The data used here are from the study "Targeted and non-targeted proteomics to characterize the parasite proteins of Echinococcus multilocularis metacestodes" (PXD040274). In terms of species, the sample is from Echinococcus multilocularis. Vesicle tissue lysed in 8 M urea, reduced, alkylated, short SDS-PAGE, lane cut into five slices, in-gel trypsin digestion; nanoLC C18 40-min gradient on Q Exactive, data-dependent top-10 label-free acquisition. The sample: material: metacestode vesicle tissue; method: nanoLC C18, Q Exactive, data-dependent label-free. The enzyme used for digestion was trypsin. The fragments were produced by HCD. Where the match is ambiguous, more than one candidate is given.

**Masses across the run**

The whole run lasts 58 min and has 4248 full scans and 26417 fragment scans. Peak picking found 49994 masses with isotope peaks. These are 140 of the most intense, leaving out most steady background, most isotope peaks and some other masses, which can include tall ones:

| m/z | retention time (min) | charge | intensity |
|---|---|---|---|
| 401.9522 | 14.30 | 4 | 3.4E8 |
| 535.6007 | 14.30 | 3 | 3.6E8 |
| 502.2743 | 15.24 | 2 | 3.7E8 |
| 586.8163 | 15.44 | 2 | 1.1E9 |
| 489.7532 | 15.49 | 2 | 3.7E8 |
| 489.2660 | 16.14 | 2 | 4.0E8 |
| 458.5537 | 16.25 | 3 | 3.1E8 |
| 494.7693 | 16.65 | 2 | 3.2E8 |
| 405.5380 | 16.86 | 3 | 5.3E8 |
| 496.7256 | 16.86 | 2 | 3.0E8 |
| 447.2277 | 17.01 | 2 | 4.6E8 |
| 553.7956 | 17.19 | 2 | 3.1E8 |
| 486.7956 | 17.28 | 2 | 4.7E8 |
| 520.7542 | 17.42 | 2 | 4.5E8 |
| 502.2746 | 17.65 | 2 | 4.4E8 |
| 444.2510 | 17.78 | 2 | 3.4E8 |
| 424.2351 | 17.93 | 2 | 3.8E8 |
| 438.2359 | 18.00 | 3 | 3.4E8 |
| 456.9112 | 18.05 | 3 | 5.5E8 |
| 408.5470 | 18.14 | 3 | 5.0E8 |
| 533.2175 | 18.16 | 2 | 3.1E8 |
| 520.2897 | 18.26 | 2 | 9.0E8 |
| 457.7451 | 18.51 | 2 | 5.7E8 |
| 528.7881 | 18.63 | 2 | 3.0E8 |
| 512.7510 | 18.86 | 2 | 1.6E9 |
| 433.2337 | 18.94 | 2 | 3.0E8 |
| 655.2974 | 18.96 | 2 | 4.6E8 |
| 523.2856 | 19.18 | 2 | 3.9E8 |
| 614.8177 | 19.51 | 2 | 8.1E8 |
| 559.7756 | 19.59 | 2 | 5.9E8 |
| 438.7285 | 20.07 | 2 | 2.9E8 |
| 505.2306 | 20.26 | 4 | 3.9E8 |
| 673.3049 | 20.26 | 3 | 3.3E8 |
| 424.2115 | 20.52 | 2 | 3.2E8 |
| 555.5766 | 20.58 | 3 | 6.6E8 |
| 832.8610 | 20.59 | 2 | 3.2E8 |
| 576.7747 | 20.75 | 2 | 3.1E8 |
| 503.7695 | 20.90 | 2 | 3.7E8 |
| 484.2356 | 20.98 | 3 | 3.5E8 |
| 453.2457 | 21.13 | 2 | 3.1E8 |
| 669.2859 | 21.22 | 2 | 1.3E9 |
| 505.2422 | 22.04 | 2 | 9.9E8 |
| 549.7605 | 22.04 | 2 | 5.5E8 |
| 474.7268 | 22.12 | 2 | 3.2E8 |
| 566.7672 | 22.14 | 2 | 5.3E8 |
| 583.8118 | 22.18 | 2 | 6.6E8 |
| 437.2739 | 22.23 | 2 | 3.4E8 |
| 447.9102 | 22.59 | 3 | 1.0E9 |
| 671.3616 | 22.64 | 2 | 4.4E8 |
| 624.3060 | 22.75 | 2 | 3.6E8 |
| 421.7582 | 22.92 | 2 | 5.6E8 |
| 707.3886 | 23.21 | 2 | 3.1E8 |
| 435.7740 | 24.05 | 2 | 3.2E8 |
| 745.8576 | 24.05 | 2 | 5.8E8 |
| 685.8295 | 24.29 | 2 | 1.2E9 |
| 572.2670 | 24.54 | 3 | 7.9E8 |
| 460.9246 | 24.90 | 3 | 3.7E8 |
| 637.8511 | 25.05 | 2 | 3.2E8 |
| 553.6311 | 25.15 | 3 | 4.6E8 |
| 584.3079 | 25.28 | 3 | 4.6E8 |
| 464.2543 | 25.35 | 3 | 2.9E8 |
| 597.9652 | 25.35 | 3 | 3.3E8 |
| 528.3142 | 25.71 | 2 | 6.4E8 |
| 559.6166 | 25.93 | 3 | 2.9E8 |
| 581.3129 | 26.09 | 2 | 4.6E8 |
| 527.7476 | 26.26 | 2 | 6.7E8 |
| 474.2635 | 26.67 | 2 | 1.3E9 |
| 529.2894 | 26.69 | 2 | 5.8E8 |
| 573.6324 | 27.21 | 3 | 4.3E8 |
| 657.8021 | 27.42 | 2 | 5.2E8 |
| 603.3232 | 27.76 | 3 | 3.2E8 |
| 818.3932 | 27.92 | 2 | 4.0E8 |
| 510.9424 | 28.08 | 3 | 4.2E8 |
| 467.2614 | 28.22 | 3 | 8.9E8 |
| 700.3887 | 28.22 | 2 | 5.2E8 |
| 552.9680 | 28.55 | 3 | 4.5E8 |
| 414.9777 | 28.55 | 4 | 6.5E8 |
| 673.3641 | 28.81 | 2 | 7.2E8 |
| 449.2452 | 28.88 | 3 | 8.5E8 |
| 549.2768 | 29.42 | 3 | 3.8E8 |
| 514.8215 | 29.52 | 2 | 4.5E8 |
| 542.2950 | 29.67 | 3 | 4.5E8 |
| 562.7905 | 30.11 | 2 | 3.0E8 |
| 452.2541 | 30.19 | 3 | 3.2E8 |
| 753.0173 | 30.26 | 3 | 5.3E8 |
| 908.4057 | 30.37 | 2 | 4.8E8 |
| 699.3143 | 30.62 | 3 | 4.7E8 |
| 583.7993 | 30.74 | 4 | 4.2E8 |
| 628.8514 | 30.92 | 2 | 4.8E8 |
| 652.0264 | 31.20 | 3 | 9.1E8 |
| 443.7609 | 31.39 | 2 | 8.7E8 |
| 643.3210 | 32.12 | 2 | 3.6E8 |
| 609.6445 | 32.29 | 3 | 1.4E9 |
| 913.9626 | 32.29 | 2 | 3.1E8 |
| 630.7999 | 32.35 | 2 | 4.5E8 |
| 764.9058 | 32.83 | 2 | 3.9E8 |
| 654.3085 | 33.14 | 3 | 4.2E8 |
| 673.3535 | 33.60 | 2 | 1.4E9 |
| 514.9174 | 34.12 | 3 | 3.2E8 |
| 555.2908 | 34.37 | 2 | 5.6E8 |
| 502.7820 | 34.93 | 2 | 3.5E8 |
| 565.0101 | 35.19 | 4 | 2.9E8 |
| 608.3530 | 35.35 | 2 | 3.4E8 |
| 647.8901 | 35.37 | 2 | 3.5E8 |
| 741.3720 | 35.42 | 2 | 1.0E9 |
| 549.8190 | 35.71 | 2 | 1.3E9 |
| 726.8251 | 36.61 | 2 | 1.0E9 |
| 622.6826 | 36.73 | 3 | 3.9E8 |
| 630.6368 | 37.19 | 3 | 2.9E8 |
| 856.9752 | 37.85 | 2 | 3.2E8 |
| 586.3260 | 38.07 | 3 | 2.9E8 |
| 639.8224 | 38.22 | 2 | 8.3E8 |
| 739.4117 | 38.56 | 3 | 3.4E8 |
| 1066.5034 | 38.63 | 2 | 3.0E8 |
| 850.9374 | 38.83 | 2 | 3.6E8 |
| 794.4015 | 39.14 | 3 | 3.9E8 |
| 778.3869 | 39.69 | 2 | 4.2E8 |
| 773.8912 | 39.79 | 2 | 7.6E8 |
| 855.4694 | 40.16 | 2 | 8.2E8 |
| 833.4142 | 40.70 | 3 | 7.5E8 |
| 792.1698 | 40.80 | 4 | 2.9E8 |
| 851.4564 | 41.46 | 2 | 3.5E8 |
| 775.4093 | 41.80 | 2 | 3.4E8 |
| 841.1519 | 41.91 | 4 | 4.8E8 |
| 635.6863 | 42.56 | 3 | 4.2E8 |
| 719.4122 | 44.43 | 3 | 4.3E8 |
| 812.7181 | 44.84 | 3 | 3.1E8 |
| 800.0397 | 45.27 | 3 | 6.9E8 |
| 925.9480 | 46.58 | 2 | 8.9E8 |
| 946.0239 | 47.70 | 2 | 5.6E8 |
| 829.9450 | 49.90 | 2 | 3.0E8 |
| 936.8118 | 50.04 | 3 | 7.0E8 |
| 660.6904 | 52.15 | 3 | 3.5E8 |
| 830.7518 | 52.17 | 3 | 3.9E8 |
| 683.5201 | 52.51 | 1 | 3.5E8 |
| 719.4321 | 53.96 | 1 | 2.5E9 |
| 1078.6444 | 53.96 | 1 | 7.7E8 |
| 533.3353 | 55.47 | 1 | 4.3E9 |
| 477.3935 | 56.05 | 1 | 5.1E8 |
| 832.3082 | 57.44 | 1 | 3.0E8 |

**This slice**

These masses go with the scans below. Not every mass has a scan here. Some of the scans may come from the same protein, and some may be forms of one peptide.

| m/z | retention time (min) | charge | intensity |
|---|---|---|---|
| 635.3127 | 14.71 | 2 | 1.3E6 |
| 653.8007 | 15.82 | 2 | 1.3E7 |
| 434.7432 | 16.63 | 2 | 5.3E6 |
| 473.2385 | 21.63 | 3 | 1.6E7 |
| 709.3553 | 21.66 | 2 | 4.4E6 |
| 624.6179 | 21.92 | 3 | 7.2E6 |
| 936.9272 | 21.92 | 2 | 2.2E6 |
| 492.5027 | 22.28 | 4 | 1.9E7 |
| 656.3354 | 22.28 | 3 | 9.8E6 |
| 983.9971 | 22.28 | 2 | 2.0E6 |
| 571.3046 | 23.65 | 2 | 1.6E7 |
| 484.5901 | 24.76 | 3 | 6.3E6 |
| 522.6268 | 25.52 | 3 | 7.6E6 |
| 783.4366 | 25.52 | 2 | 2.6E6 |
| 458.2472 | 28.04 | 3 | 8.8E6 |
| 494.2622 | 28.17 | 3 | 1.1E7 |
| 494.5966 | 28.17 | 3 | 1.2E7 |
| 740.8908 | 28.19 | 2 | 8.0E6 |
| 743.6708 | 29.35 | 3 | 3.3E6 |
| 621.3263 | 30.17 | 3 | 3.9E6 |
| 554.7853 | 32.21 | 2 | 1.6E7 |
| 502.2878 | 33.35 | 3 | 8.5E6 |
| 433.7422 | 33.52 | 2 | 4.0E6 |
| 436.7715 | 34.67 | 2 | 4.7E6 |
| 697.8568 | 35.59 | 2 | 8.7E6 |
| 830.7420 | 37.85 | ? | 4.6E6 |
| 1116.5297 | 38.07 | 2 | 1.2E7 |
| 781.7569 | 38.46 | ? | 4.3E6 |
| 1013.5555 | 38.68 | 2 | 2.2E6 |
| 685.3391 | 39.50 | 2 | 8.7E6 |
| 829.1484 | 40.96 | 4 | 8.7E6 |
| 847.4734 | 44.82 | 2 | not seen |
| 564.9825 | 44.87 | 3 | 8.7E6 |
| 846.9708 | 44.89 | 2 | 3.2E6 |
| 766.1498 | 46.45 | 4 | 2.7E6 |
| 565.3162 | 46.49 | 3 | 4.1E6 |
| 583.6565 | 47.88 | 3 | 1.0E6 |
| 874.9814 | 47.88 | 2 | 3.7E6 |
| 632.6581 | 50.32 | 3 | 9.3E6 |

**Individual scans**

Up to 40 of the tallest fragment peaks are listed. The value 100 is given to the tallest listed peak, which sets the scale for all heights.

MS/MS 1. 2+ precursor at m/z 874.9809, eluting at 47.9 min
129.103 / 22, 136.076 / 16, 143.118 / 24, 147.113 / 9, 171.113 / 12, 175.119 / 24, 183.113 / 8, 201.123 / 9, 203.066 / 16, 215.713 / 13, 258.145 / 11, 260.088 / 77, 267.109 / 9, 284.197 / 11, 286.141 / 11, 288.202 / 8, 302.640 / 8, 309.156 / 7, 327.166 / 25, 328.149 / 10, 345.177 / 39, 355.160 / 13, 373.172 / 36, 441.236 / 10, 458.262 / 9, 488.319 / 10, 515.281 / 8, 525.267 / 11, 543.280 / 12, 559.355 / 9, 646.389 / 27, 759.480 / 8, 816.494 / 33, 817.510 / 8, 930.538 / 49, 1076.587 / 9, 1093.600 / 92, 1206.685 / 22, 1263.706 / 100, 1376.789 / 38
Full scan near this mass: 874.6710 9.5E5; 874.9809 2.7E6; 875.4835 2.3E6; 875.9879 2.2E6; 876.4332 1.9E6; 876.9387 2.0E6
Fragment annotation: y1 175.119, y2 288.202, y4 488.319, y5 559.355, y6 646.389, y8 816.494, y9 930.538, y10 1093.600, y11 1206.685, y12 1263.706, y13 1376.789, b2 203.066, b3 260.088, b4 373.172, b6 543.280, b4-H2O 355.160, b6-H2O 525.267, a4 345.177, a6 515.281, internal GI-CO 143.118, internal GI 171.113, internal LS-H2O 183.113, internal LS 201.123, internal GLS 258.145, internal GIL 284.197, internal DGI 286.141, Y immonium 136.076
Best candidate: SDGILGLYNGLSASLLR
Confidence: 99%
Source protein: Mitochondrial substrate solute carrier (A0A068Y893)

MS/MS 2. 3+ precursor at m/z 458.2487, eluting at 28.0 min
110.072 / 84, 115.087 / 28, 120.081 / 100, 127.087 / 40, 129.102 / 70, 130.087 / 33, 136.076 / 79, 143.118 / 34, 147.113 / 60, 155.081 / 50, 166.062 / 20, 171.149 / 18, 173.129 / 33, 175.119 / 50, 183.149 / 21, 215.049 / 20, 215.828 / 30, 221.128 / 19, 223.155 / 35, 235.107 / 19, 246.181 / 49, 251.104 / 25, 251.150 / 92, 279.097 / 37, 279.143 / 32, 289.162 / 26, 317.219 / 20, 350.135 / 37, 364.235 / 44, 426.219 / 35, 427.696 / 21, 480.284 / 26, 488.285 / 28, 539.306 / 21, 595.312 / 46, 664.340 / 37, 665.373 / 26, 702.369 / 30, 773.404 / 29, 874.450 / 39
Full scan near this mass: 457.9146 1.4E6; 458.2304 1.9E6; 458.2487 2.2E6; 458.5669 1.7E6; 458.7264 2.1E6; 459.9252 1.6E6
Fragment annotation: y1 147.113, y2 246.181, y3 317.219, y4 480.284, y5 595.312, b2 251.150, b3 364.235, b6 664.340, y1-H2O 129.102, y1-NH3 130.087, b8-H2O 874.450, a2 223.155, internal YA 235.107, internal DY-CO 251.104, internal DY 279.097, internal DYA 350.135, H immonium 110.072, Y immonium 136.076
Best candidate: IHLADNIDYAVK at M+1
Confidence: 99%
Source protein: ATPase family AAA domain containing protein (EmuJ_000242000, A0A087W1Y9)

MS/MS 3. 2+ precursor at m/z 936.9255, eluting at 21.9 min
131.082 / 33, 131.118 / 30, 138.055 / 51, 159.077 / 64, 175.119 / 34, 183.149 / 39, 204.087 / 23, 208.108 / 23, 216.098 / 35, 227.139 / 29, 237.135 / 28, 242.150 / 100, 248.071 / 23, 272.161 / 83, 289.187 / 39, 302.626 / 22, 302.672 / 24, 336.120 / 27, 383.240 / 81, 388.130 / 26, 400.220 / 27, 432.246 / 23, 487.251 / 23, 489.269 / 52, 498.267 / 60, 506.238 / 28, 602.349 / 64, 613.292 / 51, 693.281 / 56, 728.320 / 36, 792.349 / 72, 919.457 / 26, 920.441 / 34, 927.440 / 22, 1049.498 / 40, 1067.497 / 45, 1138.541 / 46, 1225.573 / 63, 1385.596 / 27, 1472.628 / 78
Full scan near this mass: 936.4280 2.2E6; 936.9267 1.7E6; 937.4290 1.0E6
Fragment annotation: y3 383.240, y4 498.267, y5 613.292, y6 728.320, y9 1067.497, y10 1138.541, y11 1225.573, y12 1385.596, y13 1472.628, b2 159.077, b3 272.161, b4 400.220, b5 487.251, y8-H2O 920.441, y9-H2O 1049.498, a2 131.082, internal QS 216.098, internal HV 237.135, internal LQ 242.150, internal SC[+57.0215] 248.071, internal PLDDDH 693.281
Best candidate: SALQSC[+57.0215]SAEPLDDDHVK at M+1
Confidence: 99%
Source protein: Immunogenic protein (EmuJ_000492700, A0A068Y653)

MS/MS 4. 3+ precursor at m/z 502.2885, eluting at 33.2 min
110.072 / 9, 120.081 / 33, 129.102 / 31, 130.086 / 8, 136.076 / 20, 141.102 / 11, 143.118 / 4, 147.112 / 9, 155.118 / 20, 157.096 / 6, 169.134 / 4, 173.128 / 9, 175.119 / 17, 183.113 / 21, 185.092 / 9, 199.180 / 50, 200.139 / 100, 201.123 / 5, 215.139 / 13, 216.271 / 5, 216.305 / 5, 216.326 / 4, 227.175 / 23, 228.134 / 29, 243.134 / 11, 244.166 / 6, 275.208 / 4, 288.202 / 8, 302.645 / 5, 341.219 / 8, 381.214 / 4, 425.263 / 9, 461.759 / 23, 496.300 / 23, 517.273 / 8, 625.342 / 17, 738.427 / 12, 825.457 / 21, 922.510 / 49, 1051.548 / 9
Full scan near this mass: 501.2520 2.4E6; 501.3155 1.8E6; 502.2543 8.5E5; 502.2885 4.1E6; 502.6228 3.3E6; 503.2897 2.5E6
Fragment annotation: y1 175.119, y2 288.202, y3 425.263, y4 496.300, y5 625.342, y6 738.427, y7 825.457, y8 922.510, y8 2+ 461.759, y9 1051.548, b2 228.134, b3 341.219, y9-H2O 2+ 517.273, a2 200.139, internal PS-CO 157.096, internal SL-CO 173.128, internal SL-H2O 183.113, internal PS 185.092, internal II-CO 199.180, internal SL 201.123, internal LE-CO 215.139, internal II 227.175, internal LE 243.134, H immonium 110.072
Best candidate: NIILEPSLEAHLR
Confidence: 99%
Source protein: ATPase family AAA domain containing protein (EmuJ_000242000, A0A087W1Y9)

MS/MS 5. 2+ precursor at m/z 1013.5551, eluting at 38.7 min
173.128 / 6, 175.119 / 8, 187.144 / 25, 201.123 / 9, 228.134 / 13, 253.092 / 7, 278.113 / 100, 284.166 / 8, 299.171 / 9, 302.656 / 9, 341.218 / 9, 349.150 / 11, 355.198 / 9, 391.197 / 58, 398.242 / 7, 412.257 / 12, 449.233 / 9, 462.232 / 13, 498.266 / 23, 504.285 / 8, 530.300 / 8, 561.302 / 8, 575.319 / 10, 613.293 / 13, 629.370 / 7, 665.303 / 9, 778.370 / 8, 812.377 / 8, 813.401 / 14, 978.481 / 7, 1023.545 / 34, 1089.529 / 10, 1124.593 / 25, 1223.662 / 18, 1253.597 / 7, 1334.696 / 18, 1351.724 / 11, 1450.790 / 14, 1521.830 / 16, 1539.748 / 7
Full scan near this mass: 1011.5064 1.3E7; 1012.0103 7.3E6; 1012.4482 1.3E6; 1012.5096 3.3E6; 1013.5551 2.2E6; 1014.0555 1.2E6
Fragment annotation: y4 498.266, y5 613.293, y9 1023.545, y10 1124.593, y11 1223.662, y12 1351.724, y13 1450.790, y14 1521.830, b2 278.113, b3 391.197, b4 504.285, b5 575.319, y12-NH3 1334.696, internal VT-CO 173.128, internal VT 201.123, internal NL 228.134, internal DH 253.092, internal AVQ 299.171, internal NLI 341.218, internal AVQV 398.242, internal NLIA 412.257
Best candidate: YNLIAVQVTPLSIDHDVK at M+1
Confidence: 99%
Source protein: Transmembrane 9 superfamily member (EmuJ_000530300, A0A068Y0L6)

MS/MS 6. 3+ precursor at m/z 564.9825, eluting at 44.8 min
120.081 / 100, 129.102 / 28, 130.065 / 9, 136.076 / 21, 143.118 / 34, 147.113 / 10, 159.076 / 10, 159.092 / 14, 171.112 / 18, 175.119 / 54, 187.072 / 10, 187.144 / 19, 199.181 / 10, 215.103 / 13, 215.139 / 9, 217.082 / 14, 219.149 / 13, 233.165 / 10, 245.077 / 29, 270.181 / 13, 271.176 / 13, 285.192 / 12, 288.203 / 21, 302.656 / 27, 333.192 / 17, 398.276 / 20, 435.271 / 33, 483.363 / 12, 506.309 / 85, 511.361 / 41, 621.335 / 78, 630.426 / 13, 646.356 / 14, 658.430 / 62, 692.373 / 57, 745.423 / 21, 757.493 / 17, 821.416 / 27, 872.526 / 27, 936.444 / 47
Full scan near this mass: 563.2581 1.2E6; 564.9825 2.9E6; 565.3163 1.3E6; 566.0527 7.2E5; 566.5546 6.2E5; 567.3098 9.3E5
Fragment annotation: y1 175.119, y2 288.203, y3 435.271, y4 506.309, y5 621.335, y6 692.373, y7 821.416, y8 936.444, b3 285.192, b4 398.276, b5 511.361, b6 658.430, b7 757.493, b8 872.526, y2-NH3 271.176, y5-NH3 2+ 302.656, a5 483.363, internal AD-CO 159.076, internal AD 187.072, internal VD 215.103, internal DE-CO 217.082, internal DE 245.077, internal GVL 270.181, F immonium 120.081
Best candidate: KGVLLFVDEADAFLR
Confidence: 99%
Source protein: ATPase family AAA domain containing protein (EmuJ_000242000, A0A087W1Y9)

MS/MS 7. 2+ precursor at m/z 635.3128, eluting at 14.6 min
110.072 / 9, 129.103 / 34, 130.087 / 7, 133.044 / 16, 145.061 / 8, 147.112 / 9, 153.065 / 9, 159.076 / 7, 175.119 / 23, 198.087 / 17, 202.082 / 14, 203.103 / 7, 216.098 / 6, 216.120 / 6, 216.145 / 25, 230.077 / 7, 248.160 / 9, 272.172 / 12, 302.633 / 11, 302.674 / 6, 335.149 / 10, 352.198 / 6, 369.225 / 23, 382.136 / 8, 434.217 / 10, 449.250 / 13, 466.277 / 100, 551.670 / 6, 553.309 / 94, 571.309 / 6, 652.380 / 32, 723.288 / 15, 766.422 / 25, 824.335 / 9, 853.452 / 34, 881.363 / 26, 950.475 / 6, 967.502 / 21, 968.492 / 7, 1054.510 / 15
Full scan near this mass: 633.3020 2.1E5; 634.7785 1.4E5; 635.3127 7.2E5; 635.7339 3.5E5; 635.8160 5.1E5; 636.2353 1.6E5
Fragment annotation: y1 175.119, y2 272.172, y3 369.225, y4 466.277, y5 553.309, y6 652.380, y7 766.422, y8 853.452, y9 967.502, b2 145.061, b3 216.098, y3-NH3 352.198, y4-NH3 449.250, y9-NH3 950.475, b3-H2O 198.087, internal SA 159.076, internal SN 202.082
Best candidate: GSASNSNVSPPPR
Confidence: 99%
Source protein: 5' AMP activated protein kinase subunit gamma (EmuJ_000296200, A0A068XXC9)

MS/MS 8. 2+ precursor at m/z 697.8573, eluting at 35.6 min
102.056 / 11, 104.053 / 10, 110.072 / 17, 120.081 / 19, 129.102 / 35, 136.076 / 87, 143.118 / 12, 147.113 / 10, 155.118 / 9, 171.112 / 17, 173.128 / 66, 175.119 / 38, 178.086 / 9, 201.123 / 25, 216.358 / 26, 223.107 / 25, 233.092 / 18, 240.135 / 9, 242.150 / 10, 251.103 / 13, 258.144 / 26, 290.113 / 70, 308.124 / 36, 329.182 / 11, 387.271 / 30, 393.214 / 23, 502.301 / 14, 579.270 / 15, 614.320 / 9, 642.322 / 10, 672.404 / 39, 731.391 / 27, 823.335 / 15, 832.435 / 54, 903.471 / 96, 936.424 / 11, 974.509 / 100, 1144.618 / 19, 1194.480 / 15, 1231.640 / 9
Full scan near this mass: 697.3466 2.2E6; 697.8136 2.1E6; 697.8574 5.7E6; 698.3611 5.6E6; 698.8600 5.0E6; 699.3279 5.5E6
Fragment annotation: y1 175.119, y3 387.271, y4 502.301, y6 672.404, y7 832.435, y8 903.471, y9 974.509, y11 1144.618, y12 1231.640, b2 251.103, b3 308.124, b2-H2O 233.092, b3-H2O 290.113, a2 223.107, internal GL-CO 143.118, internal GL 171.112, internal SGL-H2O 240.135, internal GLA 242.150, internal SGL 258.144, internal SGLA 329.182, Y immonium 136.076
Best candidate: YSGLAAC[+57.0215]GLDVLR
Confidence: 99%
Source protein: Mitochondrial substrate solute carrier (A0A068Y893)

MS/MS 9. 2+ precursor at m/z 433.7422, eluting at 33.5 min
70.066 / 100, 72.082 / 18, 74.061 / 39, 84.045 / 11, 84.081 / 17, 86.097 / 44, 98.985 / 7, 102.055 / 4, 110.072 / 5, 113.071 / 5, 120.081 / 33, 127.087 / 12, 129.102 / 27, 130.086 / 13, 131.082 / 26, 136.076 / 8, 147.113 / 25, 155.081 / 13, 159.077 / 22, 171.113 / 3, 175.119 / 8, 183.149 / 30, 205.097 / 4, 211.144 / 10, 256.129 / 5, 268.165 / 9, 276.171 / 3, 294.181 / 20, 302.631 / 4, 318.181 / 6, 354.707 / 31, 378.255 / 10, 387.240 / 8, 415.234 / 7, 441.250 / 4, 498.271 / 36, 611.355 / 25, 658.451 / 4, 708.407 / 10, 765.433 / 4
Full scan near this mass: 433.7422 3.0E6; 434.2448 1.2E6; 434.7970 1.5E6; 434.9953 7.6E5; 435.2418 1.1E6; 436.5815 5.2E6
Fragment annotation: y1 147.113, y2 294.181, y3 441.250, y4 498.271, y5 611.355, y6 708.407, y6 2+ 354.707, y7 765.433, b2 159.077, b3 256.129, y1-H2O 129.102, y1-NH3 130.086, y2-H2O 276.171, a1 74.061, a2 131.082, internal GP-CO 127.087, internal GP 155.081, internal LG 171.113, internal PL-CO 183.149, internal GF 205.097, internal PL 211.144, internal GPL 268.165, internal LGF 318.181, internal PLGF 415.234, P immonium 70.066, K-NH3 immonium 84.081, L/I immonium 86.097, F immonium 120.081
Best candidate: TGPLGFFK
Confidence: 99%
Source protein: Mitochondrial substrate solute carrier (A0A068Y893)

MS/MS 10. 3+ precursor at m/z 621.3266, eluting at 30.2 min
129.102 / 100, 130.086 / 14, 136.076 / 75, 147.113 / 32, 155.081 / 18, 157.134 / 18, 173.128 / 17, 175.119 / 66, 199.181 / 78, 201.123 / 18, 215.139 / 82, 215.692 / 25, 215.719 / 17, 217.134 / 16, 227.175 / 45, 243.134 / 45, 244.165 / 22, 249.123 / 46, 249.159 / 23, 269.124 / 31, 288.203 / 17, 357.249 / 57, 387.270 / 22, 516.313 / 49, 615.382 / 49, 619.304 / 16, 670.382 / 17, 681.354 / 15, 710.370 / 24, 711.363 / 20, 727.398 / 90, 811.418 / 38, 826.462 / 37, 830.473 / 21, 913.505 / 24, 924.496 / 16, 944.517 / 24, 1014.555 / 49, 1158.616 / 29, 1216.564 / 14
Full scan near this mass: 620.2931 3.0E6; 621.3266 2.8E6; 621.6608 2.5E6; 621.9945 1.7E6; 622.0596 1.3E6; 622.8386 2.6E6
Fragment annotation: y1 175.119, y2 288.203, y3 387.270, y4 516.313, y5 615.382, y7 830.473, y8 944.517, y10 1158.616, b2 243.134, a2 215.139
Best candidate: LEEGFKDVNSQVEVLR
Confidence: 99%
Source protein: Tropomyosin (EmuJ_000787700, A0A068Y6X9)

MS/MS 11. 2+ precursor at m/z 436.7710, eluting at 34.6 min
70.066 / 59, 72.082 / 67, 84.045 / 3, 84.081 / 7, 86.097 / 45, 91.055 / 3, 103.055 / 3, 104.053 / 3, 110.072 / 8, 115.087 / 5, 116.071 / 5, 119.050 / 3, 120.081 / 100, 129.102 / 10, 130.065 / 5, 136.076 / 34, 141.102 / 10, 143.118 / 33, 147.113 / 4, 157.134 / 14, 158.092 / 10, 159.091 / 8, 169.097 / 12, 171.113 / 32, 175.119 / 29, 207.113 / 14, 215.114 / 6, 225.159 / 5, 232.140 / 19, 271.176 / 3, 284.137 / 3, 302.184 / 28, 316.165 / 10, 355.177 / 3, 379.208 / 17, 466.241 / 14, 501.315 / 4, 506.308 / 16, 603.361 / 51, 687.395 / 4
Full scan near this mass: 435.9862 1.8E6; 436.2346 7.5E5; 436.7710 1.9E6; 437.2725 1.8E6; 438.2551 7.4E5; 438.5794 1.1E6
Fragment annotation: y1 175.119, y4 506.308, y5 603.361, y5 2+ 302.184, b2 171.113, y1-NH3 158.092, y2-NH3 271.176, a2 143.118, internal PA-CO 141.102, internal PA 169.097, internal PAF 316.165, P immonium 70.066, V immonium 72.082, L/I immonium 86.097, F immonium 120.081
Best candidate: GLVPAFIR
Confidence: 99%
Source protein: Mitochondrial substrate solute carrier (A0A068Y893)

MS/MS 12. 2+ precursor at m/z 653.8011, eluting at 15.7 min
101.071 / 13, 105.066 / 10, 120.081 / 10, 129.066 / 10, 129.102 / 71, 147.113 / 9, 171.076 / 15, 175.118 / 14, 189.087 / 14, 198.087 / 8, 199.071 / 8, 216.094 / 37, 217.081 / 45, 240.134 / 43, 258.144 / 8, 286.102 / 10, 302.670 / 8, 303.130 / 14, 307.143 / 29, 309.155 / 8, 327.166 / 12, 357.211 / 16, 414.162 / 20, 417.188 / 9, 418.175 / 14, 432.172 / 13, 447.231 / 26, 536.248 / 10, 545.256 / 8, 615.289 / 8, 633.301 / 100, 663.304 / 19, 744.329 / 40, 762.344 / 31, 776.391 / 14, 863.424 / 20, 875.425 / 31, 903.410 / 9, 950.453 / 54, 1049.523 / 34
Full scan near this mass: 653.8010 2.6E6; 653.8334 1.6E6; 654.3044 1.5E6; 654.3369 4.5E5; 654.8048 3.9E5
Fragment annotation: y1 147.113, y2 307.143, y4 536.248, y5 633.301, y6 762.344, y7 875.425, b2 217.081, b4 432.172, b5 545.256, y1-H2O 129.102, y3-H2O 417.188, y3-NH3 418.175, y5-H2O 615.289, y6-H2O 744.329, b2-H2O 199.071, b3-H2O 286.102, b4-H2O 414.162, a2 189.087, internal PTQ-H2O 309.155, internal PTQ 327.166, Q immonium 101.071
Best candidate: TDSQIEPTQC[+57.0215]K
Confidence: 99%
Source protein: Transmembrane 9 superfamily member (EmuJ_000530300, A0A068Y0L6)
Probable second peptide in the scan: EKVSSLTDGNTR, 2+, precursor 653.83. Ions: y1 175.118, b2 258.144, b3 357.211, y4 447.231, y6 663.304, y7 776.391, y8 863.424, y9 950.453, y10 1049.523

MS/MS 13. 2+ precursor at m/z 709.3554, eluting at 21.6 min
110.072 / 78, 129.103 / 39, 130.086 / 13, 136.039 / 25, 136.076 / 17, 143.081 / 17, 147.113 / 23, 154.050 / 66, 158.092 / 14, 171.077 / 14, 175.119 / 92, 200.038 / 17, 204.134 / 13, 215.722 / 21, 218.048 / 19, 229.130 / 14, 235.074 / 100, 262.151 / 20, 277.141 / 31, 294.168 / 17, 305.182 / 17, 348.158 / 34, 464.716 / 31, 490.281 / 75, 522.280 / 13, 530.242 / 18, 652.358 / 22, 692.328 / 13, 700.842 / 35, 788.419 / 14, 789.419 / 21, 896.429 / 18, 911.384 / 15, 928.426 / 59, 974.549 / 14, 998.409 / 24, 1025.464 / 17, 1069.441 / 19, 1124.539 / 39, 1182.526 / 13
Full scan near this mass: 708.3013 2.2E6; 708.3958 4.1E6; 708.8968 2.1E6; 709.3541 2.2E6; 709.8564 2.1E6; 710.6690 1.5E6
Fragment annotation: y1 175.119, y4 490.281, y7 896.429, y8 1025.464, y9 1124.539, b2 294.168, b4 522.280, b7 928.426, b7 2+ 464.716, b8 2+ 530.242, y1-NH3 158.092, y2-NH3 229.130, b2-NH3 277.141, prec-NH3 2+ 700.842, H immonium 110.072, Y immonium 136.076
Best candidate: HRVEYQDMLAR
Confidence: 99%
Source protein: ATPase family AAA domain containing protein (EmuJ_000242000, A0A087W1Y9)

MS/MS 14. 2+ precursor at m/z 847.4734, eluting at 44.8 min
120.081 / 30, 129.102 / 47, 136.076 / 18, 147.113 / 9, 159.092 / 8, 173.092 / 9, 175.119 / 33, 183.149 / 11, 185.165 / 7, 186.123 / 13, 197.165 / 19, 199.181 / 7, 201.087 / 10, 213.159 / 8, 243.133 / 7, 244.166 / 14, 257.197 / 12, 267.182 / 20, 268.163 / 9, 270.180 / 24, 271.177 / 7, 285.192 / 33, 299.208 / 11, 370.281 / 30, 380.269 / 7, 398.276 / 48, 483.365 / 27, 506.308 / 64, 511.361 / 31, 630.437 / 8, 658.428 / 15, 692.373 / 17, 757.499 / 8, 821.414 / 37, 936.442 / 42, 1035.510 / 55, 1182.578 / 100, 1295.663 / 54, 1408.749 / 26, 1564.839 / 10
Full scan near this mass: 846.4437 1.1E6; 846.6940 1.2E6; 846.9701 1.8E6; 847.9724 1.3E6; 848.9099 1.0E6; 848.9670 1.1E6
Fragment annotation: y1 175.119, y4 506.308, y6 692.373, y7 821.414, y8 936.442, y9 1035.510, y10 1182.578, y11 1295.663, y12 1408.749, y14 1564.839, b2 186.123, b3 285.192, b4 398.276, b5 511.361, b6 658.428, b7 757.499, y2-NH3 271.177, b3-H2O 267.182, b3-NH3 268.163, b4-H2O 380.269, a3 257.197, a4 370.281, a5 483.365, a6 630.437, internal EA-CO 173.092, internal VL-CO 185.165, internal EA 201.087, internal VL 213.159, internal GVL 270.180, F immonium 120.081
Best candidate: KGVLLFVDEADAFLR at M+1
Confidence: 99%
Source protein: ATPase family AAA domain containing protein (EmuJ_000242000, A0A087W1Y9)

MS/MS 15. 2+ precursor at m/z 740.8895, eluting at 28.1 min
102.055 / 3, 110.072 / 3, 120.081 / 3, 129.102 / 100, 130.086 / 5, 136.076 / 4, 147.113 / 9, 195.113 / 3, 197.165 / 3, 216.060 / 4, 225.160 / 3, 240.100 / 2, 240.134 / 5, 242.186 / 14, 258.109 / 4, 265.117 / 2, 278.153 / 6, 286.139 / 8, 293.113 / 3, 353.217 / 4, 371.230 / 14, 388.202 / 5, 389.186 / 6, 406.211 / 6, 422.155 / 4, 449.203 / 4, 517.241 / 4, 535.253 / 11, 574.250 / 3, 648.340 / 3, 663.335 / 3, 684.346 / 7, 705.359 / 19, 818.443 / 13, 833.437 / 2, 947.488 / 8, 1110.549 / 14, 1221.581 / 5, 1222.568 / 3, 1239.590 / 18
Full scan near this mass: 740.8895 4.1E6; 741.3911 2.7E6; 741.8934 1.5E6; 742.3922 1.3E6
Fragment annotation: y1 147.113, y2 278.153, y3 406.211, y4 535.253, y5 648.340, y6 705.359, y7 818.443, y8 947.488, y9 1110.549, y10 1239.590, y11 2+ 684.346, b2 242.186, b3 371.230, b5 663.335, b7 833.437, y1-H2O 129.102, y1-NH3 130.086, y3-H2O 388.202, y3-NH3 389.186, y4-H2O 517.241, y10-H2O 1221.581, y10-NH3 1222.568, b2-NH3 225.160, b3-H2O 353.217, internal EQ-H2O 240.100, internal EQ 258.109, internal EY-CO 265.117, internal EY 293.113, internal EYE 422.155, E immonium 102.055, Y immonium 136.076
Best candidate: LKEYELGIEQMK
Confidence: 99%
Source protein: ATPase family AAA domain containing protein (EmuJ_000242000, A0A087W1Y9)

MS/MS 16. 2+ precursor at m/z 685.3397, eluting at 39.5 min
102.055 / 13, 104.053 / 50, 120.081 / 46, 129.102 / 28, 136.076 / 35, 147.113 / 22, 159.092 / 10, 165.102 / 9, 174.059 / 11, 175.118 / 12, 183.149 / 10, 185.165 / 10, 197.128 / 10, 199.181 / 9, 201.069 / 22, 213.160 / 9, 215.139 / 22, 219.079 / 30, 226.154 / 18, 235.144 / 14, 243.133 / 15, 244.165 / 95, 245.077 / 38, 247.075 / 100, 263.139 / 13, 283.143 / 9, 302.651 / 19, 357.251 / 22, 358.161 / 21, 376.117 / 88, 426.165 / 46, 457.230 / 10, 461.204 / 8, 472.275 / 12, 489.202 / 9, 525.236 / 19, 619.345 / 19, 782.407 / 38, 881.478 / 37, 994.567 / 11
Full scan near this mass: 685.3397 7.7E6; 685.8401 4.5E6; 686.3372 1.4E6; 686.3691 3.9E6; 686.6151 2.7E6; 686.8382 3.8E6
Fragment annotation: y1 147.113, y2 244.165, y3 357.251, y4 472.275, y5 619.345, y6 782.407, y7 881.478, y8 994.567, b2 247.075, b3 376.117, b4 489.202, y1-H2O 129.102, y2-H2O 226.154, a2 219.079, a4 461.204, internal IV-CO 185.165, internal IV 213.160, internal EI-CO 215.139, internal VY-CO 235.144, internal EI 243.133, internal DE 245.077, internal VY 263.139, internal DEI 358.161, internal YFD 426.165, internal DEIV 457.230, internal VYFD 525.236, E immonium 102.055, M immonium 104.053, F immonium 120.081, Y immonium 136.076
Best candidate: MDEIVYFDLPK
Confidence: 99%
Source protein: ATPase family AAA domain containing protein (EmuJ_000242000, A0A087W1Y9)

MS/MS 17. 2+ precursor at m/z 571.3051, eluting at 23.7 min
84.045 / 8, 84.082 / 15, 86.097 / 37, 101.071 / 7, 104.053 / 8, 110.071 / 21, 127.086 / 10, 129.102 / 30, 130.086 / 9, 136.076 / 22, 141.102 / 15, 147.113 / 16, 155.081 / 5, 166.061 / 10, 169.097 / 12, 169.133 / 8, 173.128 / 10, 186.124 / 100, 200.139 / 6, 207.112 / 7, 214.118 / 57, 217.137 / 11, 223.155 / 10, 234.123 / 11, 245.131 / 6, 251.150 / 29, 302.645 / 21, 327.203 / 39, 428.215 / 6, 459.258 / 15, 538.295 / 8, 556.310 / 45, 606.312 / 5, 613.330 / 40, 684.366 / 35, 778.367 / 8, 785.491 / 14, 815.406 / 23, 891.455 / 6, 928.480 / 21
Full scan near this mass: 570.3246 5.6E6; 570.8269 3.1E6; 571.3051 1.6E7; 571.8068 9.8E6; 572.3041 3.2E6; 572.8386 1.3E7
Fragment annotation: y1 147.113, y5 459.258, y6 556.310, y7 613.330, y8 684.366, y9 815.406, b2 214.118, b3 327.203, y1-H2O 129.102, y1-NH3 130.086, y6-H2O 538.295, a2 186.124, internal GP-CO 127.086, internal GP 155.081, internal LM-CO 217.137, internal LM 245.131, K-NH3 immonium 84.082, L/I immonium 86.097, M immonium 104.053
Best candidate: NVLMAGPPGTGK
Confidence: 99%
Source protein: ATPase family AAA domain containing protein (EmuJ_000242000, A0A087W1Y9)

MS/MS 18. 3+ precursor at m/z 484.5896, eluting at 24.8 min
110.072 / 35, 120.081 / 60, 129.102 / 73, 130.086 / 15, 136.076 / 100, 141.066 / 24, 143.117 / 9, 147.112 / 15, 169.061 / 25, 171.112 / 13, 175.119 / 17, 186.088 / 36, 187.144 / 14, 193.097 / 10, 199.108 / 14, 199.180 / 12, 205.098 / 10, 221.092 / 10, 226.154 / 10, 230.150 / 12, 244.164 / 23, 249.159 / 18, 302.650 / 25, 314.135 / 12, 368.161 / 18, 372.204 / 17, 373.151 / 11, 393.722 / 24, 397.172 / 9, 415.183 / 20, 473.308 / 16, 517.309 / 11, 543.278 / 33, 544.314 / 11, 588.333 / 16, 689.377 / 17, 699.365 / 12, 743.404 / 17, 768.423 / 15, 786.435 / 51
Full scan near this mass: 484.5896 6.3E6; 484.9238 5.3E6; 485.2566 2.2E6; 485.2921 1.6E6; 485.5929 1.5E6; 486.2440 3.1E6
Fragment annotation: y1 147.112, y2 244.164, y4 473.308, y5 588.333, y6 689.377, y7 786.435, y7 2+ 393.722, b2 186.088, y1-H2O 129.102, y1-NH3 130.086, y2-H2O 226.154, y7-H2O 768.423, b2-NH3 169.061, b4-NH3 373.151, internal PT-CO 171.112, internal GY-CO 193.097, internal PT 199.108, internal FG 205.098, internal GY 221.092, internal TK 230.150, internal PTD 314.135, internal FGY 368.161, internal PTDT 415.183, internal PTDTK 543.278, F immonium 120.081, Y immonium 136.076
Best candidate: ANFGYIPTDTKPK
Confidence: 99%
Source protein: Mitochondrial substrate solute carrier (A0A068Y893)

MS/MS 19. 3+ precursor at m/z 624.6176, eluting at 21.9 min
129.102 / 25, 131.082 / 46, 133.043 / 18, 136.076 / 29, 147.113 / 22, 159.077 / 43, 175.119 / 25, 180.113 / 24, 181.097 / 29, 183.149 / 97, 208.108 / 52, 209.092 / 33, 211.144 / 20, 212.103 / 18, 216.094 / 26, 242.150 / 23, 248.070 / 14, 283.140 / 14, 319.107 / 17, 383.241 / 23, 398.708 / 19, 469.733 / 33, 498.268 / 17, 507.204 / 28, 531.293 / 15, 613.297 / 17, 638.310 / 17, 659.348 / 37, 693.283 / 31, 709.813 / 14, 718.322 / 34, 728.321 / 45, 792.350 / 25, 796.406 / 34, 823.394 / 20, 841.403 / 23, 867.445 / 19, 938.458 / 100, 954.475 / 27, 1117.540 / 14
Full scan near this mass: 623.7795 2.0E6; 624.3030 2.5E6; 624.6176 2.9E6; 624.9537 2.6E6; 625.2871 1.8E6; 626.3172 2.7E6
Fragment annotation: y1 147.113, y3 383.241, y4 498.268, y5 613.297, y6 728.321, y7 841.403, y8 938.458, y8 2+ 469.733, b2 159.077, y1-H2O 129.102, y7-H2O 823.394, a2 131.082, internal C[+57.0215]SA 319.107, internal PLDDDH 693.283, C(cam) immonium 133.043
Best candidate: SALQSC[+57.0215]SAEPLDDDHVK
Confidence: 99%
Source protein: Immunogenic protein (EmuJ_000492700, A0A068Y653)

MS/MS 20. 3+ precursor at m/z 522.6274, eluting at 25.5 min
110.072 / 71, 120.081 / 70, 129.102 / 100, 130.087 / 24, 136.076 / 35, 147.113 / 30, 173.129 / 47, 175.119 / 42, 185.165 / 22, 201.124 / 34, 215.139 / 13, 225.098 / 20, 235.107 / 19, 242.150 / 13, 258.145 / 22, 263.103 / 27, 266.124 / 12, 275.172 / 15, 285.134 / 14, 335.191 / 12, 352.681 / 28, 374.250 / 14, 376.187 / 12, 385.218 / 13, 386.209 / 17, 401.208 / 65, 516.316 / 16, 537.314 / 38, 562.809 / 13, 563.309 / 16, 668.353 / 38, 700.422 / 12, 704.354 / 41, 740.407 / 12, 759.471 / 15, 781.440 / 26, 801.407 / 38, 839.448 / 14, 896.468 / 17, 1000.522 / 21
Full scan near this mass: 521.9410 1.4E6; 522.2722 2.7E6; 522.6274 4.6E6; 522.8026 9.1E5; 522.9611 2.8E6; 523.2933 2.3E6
Fragment annotation: y1 147.113, y2 275.172, y4 516.316, y9 2+ 562.809, b2 201.124, y1-H2O 129.102, y1-NH3 130.087, y2-NH3 258.145, y3-H2O 385.218, y3-NH3 386.209, a2 173.129, H immonium 110.072, y9 2+ M+1 563.309
Best candidate: LSLQHQETLLQQK
Confidence: 90%
Source protein: Tropomyosin (EmuJ_000787700, A0A068Y6X9)

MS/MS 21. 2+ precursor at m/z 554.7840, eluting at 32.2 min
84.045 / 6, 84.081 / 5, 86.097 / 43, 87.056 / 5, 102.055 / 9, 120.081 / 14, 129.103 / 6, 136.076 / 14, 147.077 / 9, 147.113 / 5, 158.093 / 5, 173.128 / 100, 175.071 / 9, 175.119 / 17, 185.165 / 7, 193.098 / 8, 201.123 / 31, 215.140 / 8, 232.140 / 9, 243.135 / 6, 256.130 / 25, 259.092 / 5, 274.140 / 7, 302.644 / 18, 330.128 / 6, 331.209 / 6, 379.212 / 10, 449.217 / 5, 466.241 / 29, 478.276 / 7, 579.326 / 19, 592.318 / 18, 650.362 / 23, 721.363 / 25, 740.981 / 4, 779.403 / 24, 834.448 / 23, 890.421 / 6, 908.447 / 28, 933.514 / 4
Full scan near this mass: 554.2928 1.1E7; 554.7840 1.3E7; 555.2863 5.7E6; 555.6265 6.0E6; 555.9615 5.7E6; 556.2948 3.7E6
Fragment annotation: y1 175.119, y3 379.212, y4 466.241, y5 579.326, y6 650.362, y7 779.403, y8 908.447, b2 201.123, y1-NH3 158.093, y4-NH3 449.217, a2 173.128, internal LE-CO 215.140, internal LE 243.135, internal EE 259.092, internal EEA 330.128, E-H2O immonium 84.045, L/I immonium 86.097, E immonium 102.055, F immonium 120.081
Best candidate: SLEEAISGFR
Confidence: 99%
Source protein: ATPase family AAA domain containing protein (EmuJ_000242000, A0A087W1Y9)

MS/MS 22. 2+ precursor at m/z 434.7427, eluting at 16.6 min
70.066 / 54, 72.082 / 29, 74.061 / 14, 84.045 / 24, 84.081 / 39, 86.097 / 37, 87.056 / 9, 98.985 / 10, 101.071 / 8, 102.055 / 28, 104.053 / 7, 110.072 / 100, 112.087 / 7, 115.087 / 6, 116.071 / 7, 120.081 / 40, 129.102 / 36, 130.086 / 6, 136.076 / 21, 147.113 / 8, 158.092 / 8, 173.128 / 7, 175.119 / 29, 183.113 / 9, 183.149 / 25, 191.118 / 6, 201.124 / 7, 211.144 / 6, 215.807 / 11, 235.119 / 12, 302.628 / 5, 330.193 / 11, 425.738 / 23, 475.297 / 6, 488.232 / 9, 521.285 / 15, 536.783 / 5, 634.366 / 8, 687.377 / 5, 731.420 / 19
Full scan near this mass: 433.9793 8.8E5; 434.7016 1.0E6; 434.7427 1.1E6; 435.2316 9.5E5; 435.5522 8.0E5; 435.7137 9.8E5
Fragment annotation: y1 175.119, y4 521.285, y5 634.366, y6 731.420, b2 235.119, y1-NH3 158.092, b3-H2O 330.193, prec-H2O 2+ 425.738, internal PI-CO 183.149, internal PI 211.144, P immonium 70.066, Q-NH3 immonium 84.045, L/I immonium 86.097, Q immonium 101.071, H immonium 110.072, R-NH3 immonium 112.087, F immonium 120.081
Best candidate: HPIQAFR
Confidence: 99%
Source protein: ATPase family AAA domain containing protein (EmuJ_000242000, A0A087W1Y9)

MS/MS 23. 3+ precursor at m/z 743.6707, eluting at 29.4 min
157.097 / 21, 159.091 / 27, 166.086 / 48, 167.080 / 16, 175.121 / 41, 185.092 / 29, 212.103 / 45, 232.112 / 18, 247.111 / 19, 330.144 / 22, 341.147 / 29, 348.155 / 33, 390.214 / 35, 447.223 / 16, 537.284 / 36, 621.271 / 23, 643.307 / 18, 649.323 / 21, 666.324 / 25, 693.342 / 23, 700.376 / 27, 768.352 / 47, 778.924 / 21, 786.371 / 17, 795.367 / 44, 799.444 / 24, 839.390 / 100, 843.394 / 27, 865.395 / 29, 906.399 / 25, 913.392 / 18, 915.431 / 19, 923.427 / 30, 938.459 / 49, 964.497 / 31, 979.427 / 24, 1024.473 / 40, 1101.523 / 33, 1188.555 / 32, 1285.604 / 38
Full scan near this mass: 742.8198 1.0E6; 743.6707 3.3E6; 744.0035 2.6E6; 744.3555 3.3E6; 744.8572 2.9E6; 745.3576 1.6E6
Fragment annotation: y3 390.214, y4 537.284, y5 666.324, y6 795.367, y7 923.427, y8 1024.473, b5 649.323, b7 865.395, y7-NH3 906.399, internal EPN 341.147, W immonium 159.091
Best candidate: YDKLESEPNETQEEFGWK
Confidence: 90%
Source protein: Transmembrane 9 superfamily member (EmuJ_000530300, A0A068Y0L6)

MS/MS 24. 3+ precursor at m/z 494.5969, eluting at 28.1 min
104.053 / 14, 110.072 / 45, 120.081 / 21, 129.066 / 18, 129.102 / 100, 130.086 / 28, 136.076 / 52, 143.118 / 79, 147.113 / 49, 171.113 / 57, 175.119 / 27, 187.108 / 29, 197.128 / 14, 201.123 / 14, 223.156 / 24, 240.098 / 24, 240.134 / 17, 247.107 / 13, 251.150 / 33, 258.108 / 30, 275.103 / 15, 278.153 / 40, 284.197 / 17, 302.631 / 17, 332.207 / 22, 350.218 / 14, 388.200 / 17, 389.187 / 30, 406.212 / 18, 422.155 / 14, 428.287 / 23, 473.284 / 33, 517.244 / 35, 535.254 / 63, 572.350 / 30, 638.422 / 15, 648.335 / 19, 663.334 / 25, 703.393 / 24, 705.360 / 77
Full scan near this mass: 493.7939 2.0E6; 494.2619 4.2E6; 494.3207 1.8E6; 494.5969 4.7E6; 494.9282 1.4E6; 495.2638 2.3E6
Fragment annotation: y1 147.113, y2 278.153, y3 406.212, y4 535.254, y5 648.335, y6 705.360, b5 663.334, y1-H2O 129.102, y1-NH3 130.086, y3-H2O 388.200, y3-NH3 389.187, y4-H2O 517.244, internal LGI 284.197, internal EYE 422.155, M immonium 104.053, Y immonium 136.076
Best candidate: LKEYELGIEQMK at M+1
Confidence: 99%
Source protein: ATPase family AAA domain containing protein (EmuJ_000242000, A0A087W1Y9)

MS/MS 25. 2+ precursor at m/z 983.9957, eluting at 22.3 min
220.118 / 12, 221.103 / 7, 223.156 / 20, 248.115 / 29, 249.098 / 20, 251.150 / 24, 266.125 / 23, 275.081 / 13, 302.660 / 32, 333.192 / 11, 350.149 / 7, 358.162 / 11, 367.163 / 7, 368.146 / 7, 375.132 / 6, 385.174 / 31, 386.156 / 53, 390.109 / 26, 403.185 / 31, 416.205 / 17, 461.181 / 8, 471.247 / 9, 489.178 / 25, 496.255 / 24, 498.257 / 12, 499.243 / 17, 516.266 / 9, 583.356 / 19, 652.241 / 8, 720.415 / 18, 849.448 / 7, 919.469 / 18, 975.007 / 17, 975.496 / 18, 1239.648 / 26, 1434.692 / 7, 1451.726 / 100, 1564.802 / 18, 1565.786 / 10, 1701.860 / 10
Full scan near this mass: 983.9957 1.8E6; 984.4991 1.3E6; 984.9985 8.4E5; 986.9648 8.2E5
Fragment annotation: y5 583.356, y6 720.415, y7 849.448, y10 1239.648, y12 1451.726, y13 1564.802, y14 1701.860, b2 266.125, b3 403.185, b4 516.266, y12-NH3 1434.692, b2-H2O 248.115, b2-NH3 249.098, b3-H2O 385.174, b3-NH3 386.156, b4-H2O 498.257, b4-NH3 499.243, prec-H2O 2+ 975.007, prec-NH3 2+ 975.496, internal HL-CO 223.156, internal HL 251.150
Best candidate: QHHLPDYQVEHPRPLT
Confidence: 90%
Source protein: ATPase family AAA domain containing protein (EmuJ_000242000, A0A087W1Y9)

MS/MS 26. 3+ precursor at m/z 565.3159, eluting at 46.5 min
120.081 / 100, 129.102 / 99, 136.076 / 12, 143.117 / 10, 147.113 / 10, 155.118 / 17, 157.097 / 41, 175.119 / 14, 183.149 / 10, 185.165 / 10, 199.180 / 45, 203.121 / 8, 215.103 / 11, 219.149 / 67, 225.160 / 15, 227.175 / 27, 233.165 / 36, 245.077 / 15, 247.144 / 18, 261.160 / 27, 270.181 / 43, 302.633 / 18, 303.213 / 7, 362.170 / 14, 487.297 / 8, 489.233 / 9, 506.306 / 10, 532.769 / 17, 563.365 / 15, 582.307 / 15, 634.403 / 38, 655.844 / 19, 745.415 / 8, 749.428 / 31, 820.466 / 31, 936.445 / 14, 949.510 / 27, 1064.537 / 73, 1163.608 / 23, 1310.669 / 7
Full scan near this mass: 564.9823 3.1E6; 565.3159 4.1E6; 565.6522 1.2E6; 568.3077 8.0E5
Fragment annotation: y1 147.113, y2 303.213, y4 563.365, y5 634.403, y6 749.428, y7 820.466, y8 949.510, y9 1064.537, y9 2+ 532.769, y10 1163.608, y10 2+ 582.307, y11 1310.669, y11 2+ 655.844, b2 157.097, b3 270.181, a2 129.102, internal LL-CO 199.180, internal VD 215.103, internal FV-CO 219.149, internal LL 227.175, internal LF-CO 233.165, internal DE 245.077, internal FV 247.144, internal LF 261.160, internal FVD 362.170, F immonium 120.081
Best candidate: GVLLFVDEADAFLRK at M+1
Confidence: 99%
Source protein: ATPase family AAA domain containing protein (EmuJ_000242000, A0A087W1Y9)

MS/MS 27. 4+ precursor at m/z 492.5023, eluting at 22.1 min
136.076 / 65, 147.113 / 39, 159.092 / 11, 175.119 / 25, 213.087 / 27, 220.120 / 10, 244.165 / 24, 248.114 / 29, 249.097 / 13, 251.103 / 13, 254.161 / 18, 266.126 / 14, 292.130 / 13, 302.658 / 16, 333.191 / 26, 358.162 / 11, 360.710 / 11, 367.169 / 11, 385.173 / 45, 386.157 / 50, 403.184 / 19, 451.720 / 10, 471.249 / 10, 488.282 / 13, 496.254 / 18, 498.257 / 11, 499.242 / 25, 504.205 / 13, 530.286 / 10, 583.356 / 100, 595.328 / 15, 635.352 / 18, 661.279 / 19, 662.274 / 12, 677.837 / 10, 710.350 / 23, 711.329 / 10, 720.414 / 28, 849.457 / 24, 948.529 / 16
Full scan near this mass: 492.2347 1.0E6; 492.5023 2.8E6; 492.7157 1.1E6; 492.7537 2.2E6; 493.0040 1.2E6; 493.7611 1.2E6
The same neutral mass as scan 25, at another charge and at about the same time. The peaks in common include scan 25's b2, b3, y5, y6 and y7.
Fragment annotation: y5 583.356, y6 720.414, y6 2+ 360.710, y7 849.457, y8 948.529, y11 2+ 677.837, b2 266.126, b3 403.184, y9-NH3 2+ 530.286, b2-H2O 248.114, b2-NH3 249.097, b3-H2O 385.173, b3-NH3 386.157, b4-H2O 498.257, b4-NH3 499.242, b6-NH3 711.329, internal PD 213.087, internal PR 254.161, internal YQ 292.130, internal PDYQ 504.205, Y immonium 136.076
Best candidate: QHHLPDYQVEHPRPLT
Confidence: 90%
Source protein: ATPase family AAA domain containing protein (EmuJ_000242000, A0A087W1Y9)

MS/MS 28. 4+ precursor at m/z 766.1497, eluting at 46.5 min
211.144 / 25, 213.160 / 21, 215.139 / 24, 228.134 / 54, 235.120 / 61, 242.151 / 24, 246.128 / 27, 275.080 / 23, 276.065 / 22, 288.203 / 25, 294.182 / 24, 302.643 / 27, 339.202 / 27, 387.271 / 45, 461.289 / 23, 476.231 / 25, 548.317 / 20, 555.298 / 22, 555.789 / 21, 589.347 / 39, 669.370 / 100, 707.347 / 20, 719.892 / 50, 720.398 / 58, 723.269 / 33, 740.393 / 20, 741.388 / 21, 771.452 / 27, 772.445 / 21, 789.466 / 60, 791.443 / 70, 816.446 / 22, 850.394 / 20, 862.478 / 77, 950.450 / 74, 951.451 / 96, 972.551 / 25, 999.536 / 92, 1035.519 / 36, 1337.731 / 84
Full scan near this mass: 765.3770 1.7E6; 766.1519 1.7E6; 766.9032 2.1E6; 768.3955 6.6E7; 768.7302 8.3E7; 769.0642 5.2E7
Fragment annotation: no ion series assigned
Best candidate: no confident match

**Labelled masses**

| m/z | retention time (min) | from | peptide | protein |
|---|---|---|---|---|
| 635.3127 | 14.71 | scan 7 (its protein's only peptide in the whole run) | GSASNSNVSPPPR | 5' AMP activated protein kinase subunit gamma (A0A068XXC9) (rests on one peptide) |
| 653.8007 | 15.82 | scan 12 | TDSQIEPTQC[+57.0215]K | Transmembrane 9 superfamily member (A0A068Y0L6) |
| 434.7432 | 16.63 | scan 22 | HPIQAFR | ATPase family AAA domain containing protein (A0A087W1Y9) |
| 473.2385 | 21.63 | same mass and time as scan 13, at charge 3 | HRVEYQDMLAR | ATPase family AAA domain containing protein (A0A087W1Y9) |
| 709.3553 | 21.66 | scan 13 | HRVEYQDMLAR | ATPase family AAA domain containing protein (A0A087W1Y9) |
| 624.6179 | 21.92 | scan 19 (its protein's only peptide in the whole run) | SALQSC[+57.0215]SAEPLDDDHVK | Immunogenic protein (A0A068Y653) (rests on one peptide) |
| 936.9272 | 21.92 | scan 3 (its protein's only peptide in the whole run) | SALQSC[+57.0215]SAEPLDDDHVK at M+1 | Immunogenic protein (A0A068Y653) (rests on one peptide) |
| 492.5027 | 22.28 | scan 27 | QHHLPDYQVEHPRPLT | ATPase family AAA domain containing protein (A0A087W1Y9) |
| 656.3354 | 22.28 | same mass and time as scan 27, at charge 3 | QHHLPDYQVEHPRPLT | ATPase family AAA domain containing protein (A0A087W1Y9) |
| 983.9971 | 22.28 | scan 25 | QHHLPDYQVEHPRPLT | ATPase family AAA domain containing protein (A0A087W1Y9) |
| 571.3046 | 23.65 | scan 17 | NVLMAGPPGTGK | ATPase family AAA domain containing protein (A0A087W1Y9) |
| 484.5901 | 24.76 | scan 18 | ANFGYIPTDTKPK | Mitochondrial substrate solute carrier (A0A068Y893) |
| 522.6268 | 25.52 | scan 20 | LSLQHQETLLQQK | Tropomyosin (A0A068Y6X9) |
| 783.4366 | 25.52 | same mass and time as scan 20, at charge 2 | LSLQHQETLLQQK | Tropomyosin (A0A068Y6X9) |
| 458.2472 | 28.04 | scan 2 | IHLADNIDYAVK at M+1 | ATPase family AAA domain containing protein (A0A087W1Y9) |
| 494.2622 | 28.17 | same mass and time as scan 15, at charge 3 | LKEYELGIEQMK | ATPase family AAA domain containing protein (A0A087W1Y9) |
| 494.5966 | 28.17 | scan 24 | LKEYELGIEQMK at M+1 | ATPase family AAA domain containing protein (A0A087W1Y9) |
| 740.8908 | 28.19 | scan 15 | LKEYELGIEQMK | ATPase family AAA domain containing protein (A0A087W1Y9) |
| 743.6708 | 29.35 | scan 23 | YDKLESEPNETQEEFGWK | Transmembrane 9 superfamily member (A0A068Y0L6) |
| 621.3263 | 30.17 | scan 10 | LEEGFKDVNSQVEVLR | Tropomyosin (A0A068Y6X9) |
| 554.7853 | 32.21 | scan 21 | SLEEAISGFR | ATPase family AAA domain containing protein (A0A087W1Y9) |
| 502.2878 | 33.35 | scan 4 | NIILEPSLEAHLR | ATPase family AAA domain containing protein (A0A087W1Y9) |
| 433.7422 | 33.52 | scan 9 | TGPLGFFK | Mitochondrial substrate solute carrier (A0A068Y893) |
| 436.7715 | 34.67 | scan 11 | GLVPAFIR | Mitochondrial substrate solute carrier (A0A068Y893) |
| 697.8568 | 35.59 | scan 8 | YSGLAAC[+57.0215]GLDVLR | Mitochondrial substrate solute carrier (A0A068Y893) |
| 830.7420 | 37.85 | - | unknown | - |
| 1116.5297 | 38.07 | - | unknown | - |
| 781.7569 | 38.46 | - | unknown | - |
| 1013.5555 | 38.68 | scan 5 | YNLIAVQVTPLSIDHDVK at M+1 | Transmembrane 9 superfamily member (A0A068Y0L6) |
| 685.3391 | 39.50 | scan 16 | MDEIVYFDLPK | ATPase family AAA domain containing protein (A0A087W1Y9) |
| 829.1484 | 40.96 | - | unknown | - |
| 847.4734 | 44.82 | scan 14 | KGVLLFVDEADAFLR at M+1 | ATPase family AAA domain containing protein (A0A087W1Y9) |
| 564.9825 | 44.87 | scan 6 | KGVLLFVDEADAFLR | ATPase family AAA domain containing protein (A0A087W1Y9) |
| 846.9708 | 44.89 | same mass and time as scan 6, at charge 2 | KGVLLFVDEADAFLR | ATPase family AAA domain containing protein (A0A087W1Y9) |
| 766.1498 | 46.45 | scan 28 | unknown | - |
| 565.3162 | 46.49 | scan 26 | GVLLFVDEADAFLRK at M+1 | ATPase family AAA domain containing protein (A0A087W1Y9) |
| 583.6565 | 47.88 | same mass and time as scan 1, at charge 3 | SDGILGLYNGLSASLLR | Mitochondrial substrate solute carrier (A0A068Y893) |
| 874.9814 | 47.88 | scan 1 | SDGILGLYNGLSASLLR | Mitochondrial substrate solute carrier (A0A068Y893) |
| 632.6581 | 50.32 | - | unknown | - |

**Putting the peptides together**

- Scans 1, 8, 9, 11 and 18: 5 peptides of Mitochondrial substrate solute carrier (A0A068Y893). These scans cover residues 56-72, 233-261 and 278-290 of its 291 residues.
- Scans 2, 4, 6, 13, 14, 15, 16, 17, 21, 22, 24, 25, 26 and 27: 11 peptides of ATPase family AAA domain containing protein (EmuJ_000242000, A0A087W1Y9). These scans cover residues 37-46, 90-101, 125-135, 296-302, 314-326, 344-355, 401-416, 464-474, 501-512 and 571-586 of its 586 residues.
- Scans 5, 12 and 23: 3 peptides of Transmembrane 9 superfamily member (EmuJ_000530300, A0A068Y0L6). These scans cover residues 81-91, 122-139 and 227-244 of its 558 residues.
- Scans 10 and 20: 2 peptides of Tropomyosin (EmuJ_000787700, A0A068Y6X9). These scans cover residues 44-56 and 151-166 of its 241 residues.